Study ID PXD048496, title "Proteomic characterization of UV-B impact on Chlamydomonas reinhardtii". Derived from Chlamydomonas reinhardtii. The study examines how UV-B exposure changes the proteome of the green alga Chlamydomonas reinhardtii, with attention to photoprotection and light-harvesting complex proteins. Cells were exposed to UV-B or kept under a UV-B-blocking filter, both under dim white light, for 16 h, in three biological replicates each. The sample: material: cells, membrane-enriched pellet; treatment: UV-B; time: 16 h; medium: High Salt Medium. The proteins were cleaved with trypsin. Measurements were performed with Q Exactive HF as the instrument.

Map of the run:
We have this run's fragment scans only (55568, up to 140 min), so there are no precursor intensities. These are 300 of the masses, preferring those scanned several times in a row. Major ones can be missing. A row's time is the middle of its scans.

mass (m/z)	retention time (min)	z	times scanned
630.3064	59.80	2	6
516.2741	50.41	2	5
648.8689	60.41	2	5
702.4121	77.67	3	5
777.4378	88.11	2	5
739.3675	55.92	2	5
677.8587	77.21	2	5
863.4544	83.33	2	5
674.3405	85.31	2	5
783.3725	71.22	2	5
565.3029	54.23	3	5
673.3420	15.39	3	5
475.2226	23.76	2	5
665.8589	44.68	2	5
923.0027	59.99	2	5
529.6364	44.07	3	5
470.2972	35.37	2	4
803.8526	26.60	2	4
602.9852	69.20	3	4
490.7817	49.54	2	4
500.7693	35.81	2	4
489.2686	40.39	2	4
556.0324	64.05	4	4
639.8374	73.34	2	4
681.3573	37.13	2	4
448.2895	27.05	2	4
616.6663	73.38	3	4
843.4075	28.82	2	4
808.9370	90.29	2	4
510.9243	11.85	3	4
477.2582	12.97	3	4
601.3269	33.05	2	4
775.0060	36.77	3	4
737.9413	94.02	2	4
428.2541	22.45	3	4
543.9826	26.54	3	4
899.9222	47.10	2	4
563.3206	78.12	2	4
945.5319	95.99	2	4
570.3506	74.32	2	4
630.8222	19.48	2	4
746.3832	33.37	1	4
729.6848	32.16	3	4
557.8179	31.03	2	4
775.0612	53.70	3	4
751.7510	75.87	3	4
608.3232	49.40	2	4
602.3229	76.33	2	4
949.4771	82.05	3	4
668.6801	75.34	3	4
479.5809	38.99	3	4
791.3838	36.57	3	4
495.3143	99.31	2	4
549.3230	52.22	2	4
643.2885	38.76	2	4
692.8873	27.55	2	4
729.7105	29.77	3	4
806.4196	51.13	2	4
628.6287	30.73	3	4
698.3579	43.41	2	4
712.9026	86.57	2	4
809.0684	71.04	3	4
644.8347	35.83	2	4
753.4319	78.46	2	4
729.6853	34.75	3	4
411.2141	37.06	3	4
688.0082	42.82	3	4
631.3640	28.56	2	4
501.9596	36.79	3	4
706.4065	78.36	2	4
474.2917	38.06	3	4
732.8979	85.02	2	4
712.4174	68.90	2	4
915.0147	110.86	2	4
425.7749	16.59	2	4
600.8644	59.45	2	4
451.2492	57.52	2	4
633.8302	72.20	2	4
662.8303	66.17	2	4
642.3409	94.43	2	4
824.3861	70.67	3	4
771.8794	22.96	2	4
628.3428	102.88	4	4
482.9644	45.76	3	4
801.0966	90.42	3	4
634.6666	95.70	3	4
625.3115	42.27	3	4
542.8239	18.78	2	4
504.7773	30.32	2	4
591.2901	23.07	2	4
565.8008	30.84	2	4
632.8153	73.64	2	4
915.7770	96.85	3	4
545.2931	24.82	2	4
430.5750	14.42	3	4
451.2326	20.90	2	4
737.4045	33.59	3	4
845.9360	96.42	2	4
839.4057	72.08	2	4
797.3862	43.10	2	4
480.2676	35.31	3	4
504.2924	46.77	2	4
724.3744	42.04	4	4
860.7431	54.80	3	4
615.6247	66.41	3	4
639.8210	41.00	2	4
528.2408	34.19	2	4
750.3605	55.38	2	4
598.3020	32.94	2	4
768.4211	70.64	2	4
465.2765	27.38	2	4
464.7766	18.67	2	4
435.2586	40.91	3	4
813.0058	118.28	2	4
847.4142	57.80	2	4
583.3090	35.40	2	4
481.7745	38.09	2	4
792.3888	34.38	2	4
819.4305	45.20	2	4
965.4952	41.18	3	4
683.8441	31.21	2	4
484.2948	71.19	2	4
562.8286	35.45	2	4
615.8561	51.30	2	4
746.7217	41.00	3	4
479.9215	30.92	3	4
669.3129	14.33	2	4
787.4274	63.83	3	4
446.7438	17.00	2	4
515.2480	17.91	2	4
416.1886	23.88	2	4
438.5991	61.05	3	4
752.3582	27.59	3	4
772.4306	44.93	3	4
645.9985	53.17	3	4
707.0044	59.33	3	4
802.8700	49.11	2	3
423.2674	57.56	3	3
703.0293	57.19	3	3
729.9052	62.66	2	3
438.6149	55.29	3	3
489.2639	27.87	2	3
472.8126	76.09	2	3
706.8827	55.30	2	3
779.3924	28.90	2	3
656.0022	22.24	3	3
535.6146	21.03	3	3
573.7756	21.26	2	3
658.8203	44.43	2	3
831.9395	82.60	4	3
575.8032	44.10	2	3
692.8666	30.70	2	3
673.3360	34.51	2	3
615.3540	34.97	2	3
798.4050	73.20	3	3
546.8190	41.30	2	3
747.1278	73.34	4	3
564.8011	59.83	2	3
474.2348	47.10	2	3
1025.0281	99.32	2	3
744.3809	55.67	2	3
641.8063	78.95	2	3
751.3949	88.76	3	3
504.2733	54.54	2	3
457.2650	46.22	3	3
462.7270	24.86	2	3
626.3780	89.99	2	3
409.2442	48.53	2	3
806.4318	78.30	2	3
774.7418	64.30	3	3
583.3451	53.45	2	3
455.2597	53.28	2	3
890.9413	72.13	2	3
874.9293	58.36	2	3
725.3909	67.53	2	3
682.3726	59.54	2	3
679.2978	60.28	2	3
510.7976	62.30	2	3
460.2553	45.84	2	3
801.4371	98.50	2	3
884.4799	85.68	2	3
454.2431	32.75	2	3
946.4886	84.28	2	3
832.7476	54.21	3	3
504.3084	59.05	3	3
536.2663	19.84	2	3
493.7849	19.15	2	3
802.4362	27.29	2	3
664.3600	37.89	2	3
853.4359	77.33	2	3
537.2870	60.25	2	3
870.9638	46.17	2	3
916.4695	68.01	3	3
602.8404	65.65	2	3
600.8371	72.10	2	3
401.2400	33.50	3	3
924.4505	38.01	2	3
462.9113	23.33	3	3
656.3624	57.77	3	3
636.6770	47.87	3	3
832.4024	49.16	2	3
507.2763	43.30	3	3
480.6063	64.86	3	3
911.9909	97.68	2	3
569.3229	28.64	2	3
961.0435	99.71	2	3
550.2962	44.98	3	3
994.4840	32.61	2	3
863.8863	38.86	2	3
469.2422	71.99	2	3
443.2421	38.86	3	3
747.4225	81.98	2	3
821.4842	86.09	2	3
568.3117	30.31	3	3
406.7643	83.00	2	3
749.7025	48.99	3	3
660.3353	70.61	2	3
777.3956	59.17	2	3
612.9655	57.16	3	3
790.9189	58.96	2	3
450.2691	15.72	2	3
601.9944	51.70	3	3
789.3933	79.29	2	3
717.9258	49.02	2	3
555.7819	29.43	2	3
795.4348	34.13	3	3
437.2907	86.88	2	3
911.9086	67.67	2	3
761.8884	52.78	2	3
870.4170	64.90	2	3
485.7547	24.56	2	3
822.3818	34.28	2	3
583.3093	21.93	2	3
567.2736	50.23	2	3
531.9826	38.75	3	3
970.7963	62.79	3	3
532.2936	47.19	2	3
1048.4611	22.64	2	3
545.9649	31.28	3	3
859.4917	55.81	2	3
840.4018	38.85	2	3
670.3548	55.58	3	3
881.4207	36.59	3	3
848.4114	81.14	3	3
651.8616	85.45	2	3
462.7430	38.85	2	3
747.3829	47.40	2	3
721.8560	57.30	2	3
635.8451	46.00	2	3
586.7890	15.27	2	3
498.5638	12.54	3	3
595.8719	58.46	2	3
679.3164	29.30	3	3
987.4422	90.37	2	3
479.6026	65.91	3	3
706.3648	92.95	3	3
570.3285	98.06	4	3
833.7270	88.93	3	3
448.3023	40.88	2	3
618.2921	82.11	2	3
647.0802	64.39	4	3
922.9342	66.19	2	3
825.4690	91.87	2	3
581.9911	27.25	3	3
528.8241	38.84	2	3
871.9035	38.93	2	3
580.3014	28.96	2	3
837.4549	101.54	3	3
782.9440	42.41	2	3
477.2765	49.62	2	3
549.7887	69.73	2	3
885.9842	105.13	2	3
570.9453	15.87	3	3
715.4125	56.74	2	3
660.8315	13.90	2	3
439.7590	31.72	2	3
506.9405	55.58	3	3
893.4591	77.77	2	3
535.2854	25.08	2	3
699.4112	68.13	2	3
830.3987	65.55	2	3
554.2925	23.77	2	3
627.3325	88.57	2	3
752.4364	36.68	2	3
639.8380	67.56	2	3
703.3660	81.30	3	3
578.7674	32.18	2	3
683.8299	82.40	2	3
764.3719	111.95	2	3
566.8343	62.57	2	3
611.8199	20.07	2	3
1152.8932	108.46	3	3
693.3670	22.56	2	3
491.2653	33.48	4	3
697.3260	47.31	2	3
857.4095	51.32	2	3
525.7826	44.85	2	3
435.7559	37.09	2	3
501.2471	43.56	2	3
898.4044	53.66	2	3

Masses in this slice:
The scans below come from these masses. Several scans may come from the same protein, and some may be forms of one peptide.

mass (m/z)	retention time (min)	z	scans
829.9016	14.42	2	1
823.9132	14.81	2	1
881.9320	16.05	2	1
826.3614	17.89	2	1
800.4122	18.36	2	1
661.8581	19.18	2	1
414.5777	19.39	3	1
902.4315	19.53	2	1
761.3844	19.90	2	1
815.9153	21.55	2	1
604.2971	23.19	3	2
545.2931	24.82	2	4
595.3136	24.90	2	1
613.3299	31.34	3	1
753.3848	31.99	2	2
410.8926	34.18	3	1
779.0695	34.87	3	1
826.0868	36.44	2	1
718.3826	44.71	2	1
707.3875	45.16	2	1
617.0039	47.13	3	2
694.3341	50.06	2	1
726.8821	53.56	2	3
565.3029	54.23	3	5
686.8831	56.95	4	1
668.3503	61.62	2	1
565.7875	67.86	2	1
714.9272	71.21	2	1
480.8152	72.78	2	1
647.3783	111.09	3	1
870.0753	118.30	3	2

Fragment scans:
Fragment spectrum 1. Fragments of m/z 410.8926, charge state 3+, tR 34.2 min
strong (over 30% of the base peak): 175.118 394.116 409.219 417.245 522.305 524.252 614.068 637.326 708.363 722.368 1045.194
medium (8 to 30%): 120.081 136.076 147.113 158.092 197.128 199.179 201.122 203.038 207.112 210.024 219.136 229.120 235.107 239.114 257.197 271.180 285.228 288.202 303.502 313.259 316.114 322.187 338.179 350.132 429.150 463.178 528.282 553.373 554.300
Assignments: 175.118 = y1 +R, 322.187 = y2 +F, 708.363 = y6, 239.114 = b2 +HT, 338.179 = b3 +V, 409.219 = b4 +A, 522.305 = b5 +L, 637.326 = b6 +D, 528.282 = b10²⁺, 158.092 = y1-NH3, 120.081 = Imm-F
Proposed peptide: HTVALDSLAFR at M+1
Estimated probability: 0.99
Runners-up: n/a

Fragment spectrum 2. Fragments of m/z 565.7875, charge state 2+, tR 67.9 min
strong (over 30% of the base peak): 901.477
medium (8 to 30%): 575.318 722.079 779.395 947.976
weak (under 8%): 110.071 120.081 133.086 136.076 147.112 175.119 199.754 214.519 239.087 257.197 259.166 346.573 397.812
Assignments: none
Proposed peptide: unassigned

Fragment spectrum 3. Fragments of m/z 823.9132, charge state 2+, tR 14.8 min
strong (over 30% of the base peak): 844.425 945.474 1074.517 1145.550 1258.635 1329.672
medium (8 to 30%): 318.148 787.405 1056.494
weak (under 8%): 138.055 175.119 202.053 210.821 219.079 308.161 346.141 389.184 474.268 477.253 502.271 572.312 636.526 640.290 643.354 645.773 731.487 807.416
Assignments: 175.119 = y1 +R, 572.312 = y6, 643.354 = y7 +A, 787.405 = y9 +GS, 844.425 = y10 +G, 945.474 = y11 +T, 1074.517 = y12 +E, 1145.550 = y13 +A, 1258.635 = y14 +L, 1329.672 = y15 +A, 219.079 = b2 +AM[Oxidation], 318.148 = b3 +V, 389.184 = b4 +A, 502.271 = b5 +L
Proposed peptide: AM[Oxidation]VALAETGGSAPSAAAR
Estimated probability: 0.99
Runners-up: n/a

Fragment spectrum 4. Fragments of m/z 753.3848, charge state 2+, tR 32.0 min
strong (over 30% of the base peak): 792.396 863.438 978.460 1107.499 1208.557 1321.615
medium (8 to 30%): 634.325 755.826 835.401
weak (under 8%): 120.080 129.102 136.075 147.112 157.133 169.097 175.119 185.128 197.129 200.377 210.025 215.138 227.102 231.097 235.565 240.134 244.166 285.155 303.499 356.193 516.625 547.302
Assignments: 175.119 = y1 +R, 547.302 = y5, 634.325 = y6 +S, 792.396 = y8 +SA, 863.438 = y9 +A, 978.460 = y10 +D, 1107.499 = y11 +E, 1208.557 = y12 +T, 185.128 = b2 +AI, 157.133 = a2, 197.129 = internal-LT-H2O, 215.138 = internal-LT, 231.097 = internal-TE
Proposed peptide: AILTEDASASGMIAR
Estimated probability: 0.99
Runners-up: n/a

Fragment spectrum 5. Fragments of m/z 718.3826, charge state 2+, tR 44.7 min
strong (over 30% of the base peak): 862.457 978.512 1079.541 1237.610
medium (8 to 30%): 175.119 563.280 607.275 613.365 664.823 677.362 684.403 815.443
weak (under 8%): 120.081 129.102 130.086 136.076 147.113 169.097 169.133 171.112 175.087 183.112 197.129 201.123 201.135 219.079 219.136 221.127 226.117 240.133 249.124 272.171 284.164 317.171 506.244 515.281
Assignments: 175.119 = y1 +R, 613.365 = y5, 684.403 = y6 +A, 815.443 = y7 +M, 978.512 = y8 +Y, 240.133 = b3-H2O, 129.102 = a2, 169.097 = internal-AP, 183.112 = internal-TV-H2O, 201.123 = internal-TV, 136.076 = Imm-Y
Proposed peptide: VGTVTYMAPEVLR
Estimated probability: 0.95
Runners-up: n/a

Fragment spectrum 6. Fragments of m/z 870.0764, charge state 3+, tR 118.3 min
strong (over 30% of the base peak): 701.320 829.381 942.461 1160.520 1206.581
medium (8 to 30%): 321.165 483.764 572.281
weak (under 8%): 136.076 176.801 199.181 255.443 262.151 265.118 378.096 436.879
Assignments: 262.151 = y2 +SR, 572.281 = y4 +YF, 829.381 = y6 +QE, 942.461 = y7 +L, 1206.581 = y9 +TY, 701.320 = b6, 1160.520 = b11, 199.181 = a2, 265.118 = internal-TY, 378.096 = internal-DM[Oxidation]D, 136.076 = Imm-Y
Proposed peptide: LLDM[Oxidation]DPGSVTDLETYLQEYFSR
Estimated probability: 0.90
Runners-up: n/a

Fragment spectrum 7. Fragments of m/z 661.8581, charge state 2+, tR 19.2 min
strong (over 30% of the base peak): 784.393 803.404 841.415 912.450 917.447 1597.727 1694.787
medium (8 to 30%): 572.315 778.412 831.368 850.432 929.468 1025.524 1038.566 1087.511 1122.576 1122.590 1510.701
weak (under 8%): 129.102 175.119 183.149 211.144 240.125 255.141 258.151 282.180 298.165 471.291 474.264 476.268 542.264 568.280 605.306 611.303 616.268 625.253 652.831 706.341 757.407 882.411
Assignments: 175.119 = y1 +R, 572.315 = y6, 784.393 = y8 +PD, 841.415 = y9 +G, 912.450 = y10 +A, 1025.524 = y11 +L, 1122.590 = y12 +P, 605.306 = y13²⁺ +S, 255.141 = y2-NH3, 183.149 = internal-PL-CO, 211.144 = internal-PL, 282.180 = internal-PLA
Proposed peptide: LSPLAGPDSAAAPR
Estimated probability: 0.99
Runners-up: n/a

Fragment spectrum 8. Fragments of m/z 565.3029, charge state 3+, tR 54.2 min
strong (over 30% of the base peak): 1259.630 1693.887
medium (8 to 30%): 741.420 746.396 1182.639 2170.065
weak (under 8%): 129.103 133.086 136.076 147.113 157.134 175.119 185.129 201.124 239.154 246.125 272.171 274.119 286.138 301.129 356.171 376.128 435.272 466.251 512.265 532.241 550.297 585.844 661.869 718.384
Assignments: 175.119 = y1 +R, 435.272 = y3 +FL, 550.297 = y4 +D, 718.384 = y6 +PA, 1182.639 = y10, 512.265 = b4, 1259.630 = b11, 1693.887 = prec
Proposed peptide: C[Pyro-carbamidomethyl]LVRPRPNPADFLR
Estimated probability: 0.40
Runners-up: n/a

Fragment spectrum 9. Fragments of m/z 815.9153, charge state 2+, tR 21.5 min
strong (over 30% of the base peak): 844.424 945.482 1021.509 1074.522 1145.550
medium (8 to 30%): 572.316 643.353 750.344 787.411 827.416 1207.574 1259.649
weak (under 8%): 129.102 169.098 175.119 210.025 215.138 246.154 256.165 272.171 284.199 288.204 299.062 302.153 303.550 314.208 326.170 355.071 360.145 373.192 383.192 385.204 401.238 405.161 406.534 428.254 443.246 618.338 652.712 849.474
Relative to scan 3, this peptide measures about 16.00 Da lighter. Recurring here: scan 3's y1, y6, y7, y11, y12 and y13. Moved by the same mass: scan 3's b3 to 302.153, b4 to 373.192.
Assignments: 175.119 = y1 +R, 246.154 = y2 +A, 572.316 = y6, 643.353 = y7 +A, 945.482 = y11, 1074.522 = y12 +E, 1145.550 = y13 +A, 302.153 = b3 +AMV, 373.192 = b4 +A, 787.411 = b8, 844.424 = b9 +G, 385.204 = y9-H2O²⁺, 169.098 = internal-AP, 256.165 = internal-ALA, 284.199 = internal-VAL
Proposed peptide: AMVALAETGGSAPSAAAR
Estimated probability: 0.99
Runners-up: n/a

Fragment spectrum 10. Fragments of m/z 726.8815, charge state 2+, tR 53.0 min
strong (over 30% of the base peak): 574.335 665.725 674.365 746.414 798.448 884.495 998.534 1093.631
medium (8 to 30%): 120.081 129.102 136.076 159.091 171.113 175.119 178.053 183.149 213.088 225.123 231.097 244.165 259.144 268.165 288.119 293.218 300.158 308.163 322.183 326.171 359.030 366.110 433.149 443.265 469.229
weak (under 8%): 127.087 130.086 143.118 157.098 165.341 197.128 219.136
Assignments: 674.365 = y6, 884.495 = y8 +PI, 998.534 = y10 +GG, 225.123 = b2 +[Gln->pyro-Glu]-QL, 326.171 = b3 +T, 129.102 = y1-H2O, 130.086 = y1-NH3, 308.163 = b3-H2O, 197.128 = a2, 268.165 = internal-GPI, 288.119 = internal-TEG
Proposed peptide: [Gln->pyro-Glu]-QLTEGGPIEEVAVK
Estimated probability: 0.90
Runners-up: n/a

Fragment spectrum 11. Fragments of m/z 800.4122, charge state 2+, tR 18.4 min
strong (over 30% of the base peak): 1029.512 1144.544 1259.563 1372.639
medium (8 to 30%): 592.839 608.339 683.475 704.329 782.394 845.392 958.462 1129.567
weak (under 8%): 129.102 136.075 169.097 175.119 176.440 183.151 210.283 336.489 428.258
Assignments: 175.119 = y1 +R, 428.258 = y4 +PGV, 845.392 = y7 +EQC[Carbamidomethyl], 958.462 = y8 +L, 1029.512 = y9 +A, 1144.544 = y10 +D, 1259.563 = y11 +D, 1372.639 = y12 +L
Proposed peptide: KVLDDALEQC[Carbamidomethyl]PGVR
Estimated probability: 0.99
Runners-up: n/a

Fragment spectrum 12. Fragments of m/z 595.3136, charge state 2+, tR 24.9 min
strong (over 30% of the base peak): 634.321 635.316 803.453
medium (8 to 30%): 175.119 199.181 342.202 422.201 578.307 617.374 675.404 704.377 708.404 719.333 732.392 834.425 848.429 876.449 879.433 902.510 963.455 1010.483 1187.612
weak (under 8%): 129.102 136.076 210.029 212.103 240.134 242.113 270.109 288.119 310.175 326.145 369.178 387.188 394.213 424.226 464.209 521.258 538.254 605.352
Assignments: 310.175 = y2 +YK, 424.226 = y3 +N, 538.254 = y4 +N, 635.316 = y5 +P, 848.429 = y7 +VN, 963.455 = y8 +D, 342.202 = b3 +LLD, 129.102 = y1-H2O, 199.181 = a2, 326.145 = internal-NPN, 136.076 = Imm-Y
Proposed peptide: LLDVNPNNYK
Estimated probability: 0.99
Runners-up: n/a

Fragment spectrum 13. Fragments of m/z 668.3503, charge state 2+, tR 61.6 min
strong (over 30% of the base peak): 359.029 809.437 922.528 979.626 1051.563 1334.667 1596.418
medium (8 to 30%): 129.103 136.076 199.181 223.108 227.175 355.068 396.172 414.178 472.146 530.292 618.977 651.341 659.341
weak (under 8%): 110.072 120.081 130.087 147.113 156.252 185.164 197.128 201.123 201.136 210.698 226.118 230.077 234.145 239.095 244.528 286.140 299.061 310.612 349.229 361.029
Assignments: 147.113 = y1 +K, 234.145 = y2 +S, 809.437 = y7, 922.528 = y8 +L, 530.292 = y9²⁺ +H, 414.178 = b3 +EFH, 129.103 = y1-H2O, 130.087 = y1-NH3, 396.172 = b3-H2O, 659.341 = prec-H2O²⁺, 110.072 = Imm-H, 120.081 = Imm-F
Proposed peptide: EFHLFDTVLSK
Estimated probability: 0.99
Runners-up: n/a

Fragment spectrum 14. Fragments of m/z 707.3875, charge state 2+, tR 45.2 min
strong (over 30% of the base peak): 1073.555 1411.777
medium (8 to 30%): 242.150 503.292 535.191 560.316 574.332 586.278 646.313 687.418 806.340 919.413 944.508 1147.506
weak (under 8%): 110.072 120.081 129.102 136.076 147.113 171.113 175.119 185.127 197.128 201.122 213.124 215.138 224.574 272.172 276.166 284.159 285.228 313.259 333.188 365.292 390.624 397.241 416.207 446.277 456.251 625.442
Assignments: 175.119 = y1 +R, 333.188 = y3 +TG, 446.277 = y4 +L, 503.292 = y5 +G, 574.332 = y6 +A, 687.418 = y7 +L, 944.508 = y9 +EQ, 1073.555 = y10 +E, 171.113 = b2 +VA, 242.150 = b3 +A
Proposed peptide: VAAVEEQLAGLTGR
Estimated probability: 0.99
Runners-up: n/a

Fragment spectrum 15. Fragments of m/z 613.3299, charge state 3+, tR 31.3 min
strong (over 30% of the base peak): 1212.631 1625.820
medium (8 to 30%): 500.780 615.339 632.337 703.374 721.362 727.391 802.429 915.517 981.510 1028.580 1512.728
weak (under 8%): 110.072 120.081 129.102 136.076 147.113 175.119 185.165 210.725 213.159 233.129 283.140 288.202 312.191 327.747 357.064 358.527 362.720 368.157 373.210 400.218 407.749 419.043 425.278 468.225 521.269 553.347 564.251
Assignments: 175.119 = y1 +R, 407.749 = y7²⁺, 500.780 = y9²⁺ +AD, 1212.631 = y11 +PD, 721.362 = y13²⁺ +ND, 1512.728 = y14 +A, 1625.820 = y15 +L, 213.159 = b2 +LV, 185.165 = a2
Proposed peptide: LVLANDPDADRLAVAER
Estimated probability: 0.90
Runners-up: n/a
Probable second peptide in the scan: TPILVATDVAAR (2+), giving 312.191 = b3, 425.278 = b4, 632.337 = y6, 703.374 = y7

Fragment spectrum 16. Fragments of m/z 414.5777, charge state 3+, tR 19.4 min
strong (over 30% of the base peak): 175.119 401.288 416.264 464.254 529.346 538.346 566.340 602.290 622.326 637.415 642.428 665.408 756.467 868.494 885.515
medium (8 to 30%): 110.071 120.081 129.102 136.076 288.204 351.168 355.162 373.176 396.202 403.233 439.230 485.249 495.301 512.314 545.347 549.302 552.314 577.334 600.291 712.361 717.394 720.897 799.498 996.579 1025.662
Assignments: 175.119 = y1 +R, 288.204 = y2 +L, 401.288 = y3 +I, 529.346 = y4 +Q, 642.428 = y5 +I, 756.467 = y6 +N, 885.515 = y7 +E, 600.291 = b5, 512.314 = y4-NH3, 868.494 = y7-NH3, 996.579 = y8-NH3
Proposed peptide: IDKENIQILR
Estimated probability: 0.99
Runners-up: n/a
Probable second peptide in the scan: ALRPGAVILM[Oxidation]GK (3+), giving 351.168 = y3, 464.254 = y4, 495.301 = b5, 566.340 = b6, 577.334 = y5, 665.408 = b7

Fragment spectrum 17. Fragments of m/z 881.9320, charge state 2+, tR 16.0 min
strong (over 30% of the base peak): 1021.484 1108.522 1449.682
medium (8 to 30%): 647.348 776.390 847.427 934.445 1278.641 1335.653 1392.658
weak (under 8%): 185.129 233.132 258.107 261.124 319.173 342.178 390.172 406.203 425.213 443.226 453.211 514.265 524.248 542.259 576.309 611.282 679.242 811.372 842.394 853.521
Assignments: 319.173 = y3 +SGR, 406.203 = y4 +S, 576.309 = y6 +GI, 647.348 = y7 +A, 776.390 = y8 +E, 847.427 = y9 +A, 934.445 = y10 +S, 1021.484 = y11 +S, 1108.522 = y12 +S, 1278.641 = y14 +GI, 1335.653 = y15 +G, 1392.658 = y16 +G, 1449.682 = y17 +G, 185.129 = b2 +IA, 542.259 = b7, 524.248 = b7-H2O, 514.265 = a7, 258.107 = internal-AEG
Proposed peptide: IAEGGGGISSSAEAGISSGR
Estimated probability: 0.99
Runners-up: n/a

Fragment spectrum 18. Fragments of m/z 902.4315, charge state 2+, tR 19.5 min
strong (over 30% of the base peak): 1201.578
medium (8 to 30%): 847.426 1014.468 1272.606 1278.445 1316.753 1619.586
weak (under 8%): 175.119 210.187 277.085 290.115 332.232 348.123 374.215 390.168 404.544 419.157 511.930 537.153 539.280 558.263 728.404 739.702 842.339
Assignments: 175.119 = y1 +R, 374.215 = y3 +AQ, 847.426 = y8, 1201.578 = y12, 1272.606 = y13 +A, 290.115 = b3 +AAM[Oxidation], 419.157 = b4 +E, 1014.468 = b11, 539.280 = b6-CH4SO, 277.085 = internal-M[Oxidation]E, 348.123 = internal-AM[Oxidation]E, 390.168 = internal-M[Oxidation]EL
Proposed peptide: AAM[Oxidation]ELAPAADGSLTDAQR
Estimated probability: 0.90
Runners-up: n/a

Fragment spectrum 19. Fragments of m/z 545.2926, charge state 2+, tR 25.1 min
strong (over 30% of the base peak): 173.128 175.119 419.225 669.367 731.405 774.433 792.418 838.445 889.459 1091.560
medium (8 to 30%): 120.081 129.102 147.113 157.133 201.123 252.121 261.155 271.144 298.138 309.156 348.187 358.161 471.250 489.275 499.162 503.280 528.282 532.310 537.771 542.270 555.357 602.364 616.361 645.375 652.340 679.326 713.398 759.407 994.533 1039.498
Assignments: 147.113 = y1 +K, 261.155 = y2 +N, 348.187 = y3 +S, 419.225 = y4 +A, 532.310 = y5 +I, 774.433 = y7 +EL, 889.459 = y8 +D, 201.123 = b2 +SI, 129.102 = y1-H2O, 298.138 = b3-H2O, 173.128 = a2, 358.161 = internal-IDE
Proposed peptide: SIDELIASNK
Estimated probability: 0.99
Runners-up: n/a

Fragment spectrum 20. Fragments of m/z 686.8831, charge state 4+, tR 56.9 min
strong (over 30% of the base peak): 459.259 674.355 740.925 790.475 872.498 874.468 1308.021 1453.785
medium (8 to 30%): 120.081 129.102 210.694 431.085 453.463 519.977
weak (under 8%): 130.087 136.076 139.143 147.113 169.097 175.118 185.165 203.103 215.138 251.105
Assignments: 147.113 = y1 +K, 459.259 = y5, 740.925 = y15²⁺, 790.475 = y16²⁺ +V, 874.468 = b10, 872.498 = b17²⁺, 129.102 = y1-H2O, 130.087 = y1-NH3, 120.081 = Imm-F, 136.076 = Imm-Y
Proposed peptide: LKAAGASGAFQYVIIRPGGLVSEPGTGK
Estimated probability: 0.60
Runners-up: n/a

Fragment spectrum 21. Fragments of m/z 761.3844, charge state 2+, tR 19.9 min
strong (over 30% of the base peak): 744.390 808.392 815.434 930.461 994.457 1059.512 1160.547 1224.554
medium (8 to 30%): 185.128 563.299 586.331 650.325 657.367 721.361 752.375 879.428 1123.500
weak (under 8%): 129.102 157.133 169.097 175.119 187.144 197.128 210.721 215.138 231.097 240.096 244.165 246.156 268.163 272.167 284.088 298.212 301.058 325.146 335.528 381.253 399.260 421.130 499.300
Against scan 4, the neutral mass is about 16.00 Da heavier. Shared peaks include scan 4's b2 and y1. Shifted by that mass: that scan's y5 to 563.299, y6 to 650.325, y8 to 808.392, y9 to 879.428, y10 to 994.457.
Assignments: 175.119 = y1 +R, 246.156 = y2 +A, 563.299 = y5 +GM[Oxidation]I, 650.325 = y6 +S, 721.361 = y7 +A, 808.392 = y8 +S, 879.428 = y9 +A, 994.457 = y10 +D, 1123.500 = y11 +E, 1224.554 = y12 +T, 185.128 = b2 +AI, 298.212 = b3 +L, 399.260 = b4 +T, 499.300 = y5-CH4SO, 586.331 = y6-CH4SO, 657.367 = y7-CH4SO, 815.434 = y9-CH4SO, 930.461 = y10-CH4SO, 1160.547 = y12-CH4SO, 381.253 = b4-H2O, 157.133 = a2, 752.375 = prec-H2O²⁺
Proposed peptide: AILTEDASASGM[Oxidation]IAR
Estimated probability: 0.99
Runners-up: n/a

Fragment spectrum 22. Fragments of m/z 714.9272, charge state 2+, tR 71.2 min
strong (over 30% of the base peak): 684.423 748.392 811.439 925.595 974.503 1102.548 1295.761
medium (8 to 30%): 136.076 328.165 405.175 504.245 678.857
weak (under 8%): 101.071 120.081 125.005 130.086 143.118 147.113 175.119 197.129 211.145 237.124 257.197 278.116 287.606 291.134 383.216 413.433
Assignments: 147.113 = y1 +K, 684.423 = y6, 925.595 = y8 +LK, 291.134 = b2 +[Formyl]-VY, 405.175 = b3 +N, 504.245 = b4 +V, 130.086 = y1-NH3, 136.076 = Imm-Y
Proposed peptide: [Formyl]-VYNVLKPVLVEK
Estimated probability: 0.40
Runners-up: n/a

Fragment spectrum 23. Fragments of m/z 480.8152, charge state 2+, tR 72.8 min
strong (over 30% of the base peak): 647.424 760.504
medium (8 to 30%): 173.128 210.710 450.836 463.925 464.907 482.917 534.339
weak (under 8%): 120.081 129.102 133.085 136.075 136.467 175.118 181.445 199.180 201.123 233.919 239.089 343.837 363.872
Assignments: 175.118 = y1 +R, 534.339 = y4 +FVI, 647.424 = y5 +L, 760.504 = y6 +L, 201.123 = b2 +TV, 173.128 = a2, 120.081 = Imm-F
Proposed peptide: TVLLFVIR
Estimated probability: 0.99
Runners-up: n/a

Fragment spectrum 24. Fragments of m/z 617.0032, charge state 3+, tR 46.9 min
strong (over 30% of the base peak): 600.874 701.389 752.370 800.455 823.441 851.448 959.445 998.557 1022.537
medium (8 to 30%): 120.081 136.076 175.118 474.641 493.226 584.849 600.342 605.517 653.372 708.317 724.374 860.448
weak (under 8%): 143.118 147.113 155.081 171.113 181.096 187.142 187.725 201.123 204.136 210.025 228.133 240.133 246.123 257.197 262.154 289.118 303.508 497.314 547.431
Assignments: 175.118 = y1 +R, 600.342 = y5, 701.389 = y6 +T, 800.455 = y7 +V, 998.557 = y9 +PT, 752.370 = b6, 851.448 = b7 +V, 724.374 = a6, 823.441 = a7, 201.123 = internal-TV, 120.081 = Imm-F, 136.076 = Imm-Y
Proposed peptide: GRDIYFVPTVTSQPLR
Estimated probability: 0.90
Runners-up: n/a

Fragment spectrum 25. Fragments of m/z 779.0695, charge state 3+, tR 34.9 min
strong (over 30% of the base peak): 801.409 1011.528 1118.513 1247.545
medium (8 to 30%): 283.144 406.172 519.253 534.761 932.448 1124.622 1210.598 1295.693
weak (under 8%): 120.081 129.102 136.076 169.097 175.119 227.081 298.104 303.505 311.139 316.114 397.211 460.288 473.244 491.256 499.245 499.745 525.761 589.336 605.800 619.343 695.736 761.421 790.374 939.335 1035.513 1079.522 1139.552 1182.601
Assignments: 175.119 = y1 +R, 1011.528 = y8, 1124.622 = y9 +L, 473.244 = b5, 499.245 = b13²⁺, 534.761 = b14²⁺ +A, 1139.552 = b15 +A, 1210.598 = b16 +A, 605.800 = b16²⁺, 525.761 = b14-H2O²⁺, 1182.601 = a16, 136.076 = Imm-Y, 499.745 = b13²⁺ iso1
Proposed peptide: ASTGRPGAGGGAGAAALPSNYIVYR at M+1
Estimated probability: 0.90
Runners-up: n/a

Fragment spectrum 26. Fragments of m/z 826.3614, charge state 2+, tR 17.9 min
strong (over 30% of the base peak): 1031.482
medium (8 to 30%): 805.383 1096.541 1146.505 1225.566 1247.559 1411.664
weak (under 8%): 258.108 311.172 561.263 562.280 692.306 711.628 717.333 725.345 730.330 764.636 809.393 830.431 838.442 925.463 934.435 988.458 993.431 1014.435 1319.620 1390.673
Assignments: 561.263 = y5, 692.306 = y6 +M, 805.383 = y7 +L, 934.435 = y8 +E, 1031.482 = y9 +P, 1146.505 = y10 +D, 1247.559 = y11 +T, 730.330 = y13-H2O²⁺, 258.108 = b3-H2O
Proposed peptide: SSTETDPELMGEAER
Estimated probability: 0.99
Runners-up: n/a

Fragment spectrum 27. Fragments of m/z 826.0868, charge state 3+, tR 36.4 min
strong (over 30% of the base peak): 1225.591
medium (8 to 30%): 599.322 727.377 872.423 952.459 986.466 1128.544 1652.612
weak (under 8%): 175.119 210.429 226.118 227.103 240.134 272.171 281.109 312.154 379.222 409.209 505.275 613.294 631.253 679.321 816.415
Assignments: 175.119 = y1 +R, 599.322 = y5, 872.423 = y8 +GSE, 986.466 = y9 +N, 1128.544 = y11 +AA, 1225.591 = y12 +P, 613.294 = b7, 226.118 = internal-PQ, 227.103 = internal-PE, 240.134 = internal-PAA
Proposed peptide: VAAGADQLPEVTVPAANGSEPQQAR
Estimated probability: 0.90
Runners-up: n/a

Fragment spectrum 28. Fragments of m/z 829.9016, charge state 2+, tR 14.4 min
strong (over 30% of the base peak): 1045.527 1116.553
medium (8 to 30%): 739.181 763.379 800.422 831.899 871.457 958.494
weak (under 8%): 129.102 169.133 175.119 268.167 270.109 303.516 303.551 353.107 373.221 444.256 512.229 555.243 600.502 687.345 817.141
Assignments: 175.119 = y1 +R, 373.221 = y3 +PT, 444.256 = y4 +A, 800.422 = y8, 871.457 = y9 +A, 958.494 = y10 +S, 1045.527 = y11 +S, 1116.553 = y12 +A, 763.379 = y17-H2O²⁺, 268.167 = internal-PVA
Proposed peptide: DSSGPVASSAGAVEAPTR
Estimated probability: 0.90
Runners-up: n/a

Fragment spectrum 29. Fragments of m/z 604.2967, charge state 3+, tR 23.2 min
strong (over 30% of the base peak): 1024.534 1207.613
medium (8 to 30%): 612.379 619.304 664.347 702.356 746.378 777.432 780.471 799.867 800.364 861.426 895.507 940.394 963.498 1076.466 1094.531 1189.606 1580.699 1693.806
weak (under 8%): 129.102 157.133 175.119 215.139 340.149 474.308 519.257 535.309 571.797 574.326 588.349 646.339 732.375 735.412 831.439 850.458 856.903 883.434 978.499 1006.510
Assignments: 175.119 = y1 +R, 474.308 = y4 +LVS, 588.349 = y5 +N, 735.412 = y6 +F, 850.458 = y7 +D, 799.867 = y13²⁺, 1076.466 = b9, 1580.699 = y13-H2O, 1693.806 = y14-H2O, 800.364 = y13²⁺ iso1
Proposed peptide: VISREEC[Carbamidomethyl]SDFNLVSR
Estimated probability: 0.90
Runners-up: n/a

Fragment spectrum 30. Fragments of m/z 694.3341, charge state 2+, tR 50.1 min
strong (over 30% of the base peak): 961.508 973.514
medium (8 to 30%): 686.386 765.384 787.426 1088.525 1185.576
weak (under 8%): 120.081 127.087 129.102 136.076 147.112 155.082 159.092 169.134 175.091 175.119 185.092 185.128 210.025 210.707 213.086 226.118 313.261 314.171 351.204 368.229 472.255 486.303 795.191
Assignments: 175.119 = y1 +R, 486.303 = y4 +TPL, 686.386 = y6 +AE, 787.426 = y7 +T, 973.514 = y8 +W, 1088.525 = y9 +D, 1185.576 = y10 +P, 368.229 = y3-NH3, 175.091 = a2, 185.092 = internal-PD-CO, 213.086 = internal-PD, 159.092 = Imm-W
Proposed peptide: AMPDWTAETPLR
Estimated probability: 0.99
Runners-up: n/a

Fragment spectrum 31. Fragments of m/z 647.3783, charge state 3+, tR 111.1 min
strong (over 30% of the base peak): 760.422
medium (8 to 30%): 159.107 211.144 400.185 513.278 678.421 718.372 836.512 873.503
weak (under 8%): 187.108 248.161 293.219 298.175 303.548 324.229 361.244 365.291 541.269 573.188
Assignments: none
Proposed peptide: not identified

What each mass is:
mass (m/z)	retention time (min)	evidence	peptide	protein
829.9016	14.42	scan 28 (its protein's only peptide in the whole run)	DSSGPVASSAGAVEAPTR	Transmembrane 19 (A0A2K3CQP3) (rests on one peptide)
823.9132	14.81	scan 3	AM[Oxidation]VALAETGGSAPSAAAR	Uncharacterized protein (A0A2K3DP68)
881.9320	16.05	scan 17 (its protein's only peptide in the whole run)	IAEGGGGISSSAEAGISSGR	proline dehydrogenase (A0A2K3CSN7) (rests on one peptide)
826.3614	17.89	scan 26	SSTETDPELMGEAER	Uncharacterized protein (A8I686)
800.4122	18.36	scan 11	KVLDDALEQC[Carbamidomethyl]PGVR	Suppressor of forked domain-containing protein (A0A2K3CUA0)
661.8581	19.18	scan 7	LSPLAGPDSAAAPR	U3 small nucleolar RNA-associated protein 15 C-terminal domain-containing protein (A0A2K3DYQ4)
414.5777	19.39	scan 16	IDKENIQILR	Uncharacterized protein (A0A2K3DP68)
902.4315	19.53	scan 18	AAM[Oxidation]ELAPAADGSLTDAQR	Uncharacterized protein (A0A2K3DP68)
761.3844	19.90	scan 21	AILTEDASASGM[Oxidation]IAR	NAD(P)-binding domain-containing protein (A0A2K3DR14)
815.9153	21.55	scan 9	AMVALAETGGSAPSAAAR	Uncharacterized protein (A0A2K3DP68)
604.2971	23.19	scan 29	VISREEC[Carbamidomethyl]SDFNLVSR	Uncharacterized protein (A8IA26)
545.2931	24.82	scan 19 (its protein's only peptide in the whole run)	SIDELIASNK	Glutaredoxin (A0A2K3DJF6) (rests on one peptide)
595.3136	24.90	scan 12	LLDVNPNNYK	Uncharacterized protein (A0A2K3DP68)
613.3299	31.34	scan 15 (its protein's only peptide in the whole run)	LVLANDPDADRLAVAER	phosphoglucomutase (alpha-D-glucose-1,6-bisphosphate-dependent) (A0A2K3E5M7) (rests on one peptide)
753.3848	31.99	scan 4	AILTEDASASGMIAR	NAD(P)-binding domain-containing protein (A0A2K3DR14)
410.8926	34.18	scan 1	HTVALDSLAFR at M+1	Uncharacterized protein (A0A2K3CS00)
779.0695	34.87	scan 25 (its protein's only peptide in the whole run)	ASTGRPGAGGGAGAAALPSNYIVYR at M+1	DNA-directed RNA polymerase subunit (A0A2K3D4R2) (rests on one peptide)
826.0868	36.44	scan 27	VAAGADQLPEVTVPAANGSEPQQAR	Uncharacterized protein (A0A2K3E312)
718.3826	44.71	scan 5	VGTVTYMAPEVLR	Uncharacterized protein (A8IA26)
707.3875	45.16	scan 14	VAAVEEQLAGLTGR	Uncharacterized protein (A0A2K3DSE3)
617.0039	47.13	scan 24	GRDIYFVPTVTSQPLR	Uncharacterized protein (A0A2K3E312)
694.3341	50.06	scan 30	AMPDWTAETPLR	ATP phosphoribosyltransferase (A0A2K3DFM2)
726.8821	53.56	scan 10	[Gln->pyro-Glu]-QLTEGGPIEEVAVK	Uncharacterized protein (A8IA26)
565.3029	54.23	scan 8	C[Pyro-carbamidomethyl]LVRPRPNPADFLR (only a guess)	NmrA-like domain-containing protein (A8JDK2), if the peptide is right
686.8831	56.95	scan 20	LKAAGASGAFQYVIIRPGGLVSEPGTGK (uncertain)	NAD(P)-binding domain-containing protein (A0A2K3DR14), if the peptide is right
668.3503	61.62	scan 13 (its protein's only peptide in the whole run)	EFHLFDTVLSK	Uncharacterized protein (A8J815) (rests on one peptide)
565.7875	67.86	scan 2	unlabelled	-
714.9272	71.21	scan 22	[Formyl]-VYNVLKPVLVEK (only a guess)	NAD(P)-binding domain-containing protein (A0A2K3DR14), if the peptide is right
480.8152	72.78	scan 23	TVLLFVIR	Protein ROOT HAIR DEFECTIVE 3 homolog (A0A2K3DAF4)
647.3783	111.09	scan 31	unlabelled	-
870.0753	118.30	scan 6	LLDM[Oxidation]DPGSVTDLETYLQEYFSR	NmrA-like domain-containing protein (A8JDK2)

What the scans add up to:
- Scans 3, 9, 12, 16 and 18: 4 peptides of Uncharacterized protein (CHLRE_06g278225v5, A0A2K3DP68). These scans cover residues 117-126, 258-267, 274-291 and 816-833 of its 918 residues.
- Scans 5, 10 and 29: 3 peptides of Uncharacterized protein (CHLRE_02g075900v5, A8IA26). These scans cover residues 39-67 and 196-208 of its 408 residues.
- Scans 24 and 27: 2 peptides of Uncharacterized protein (CHLRE_02g111800v5, A0A2K3E312). These scans cover residues 190-214 and 281-296 of its 438 residues.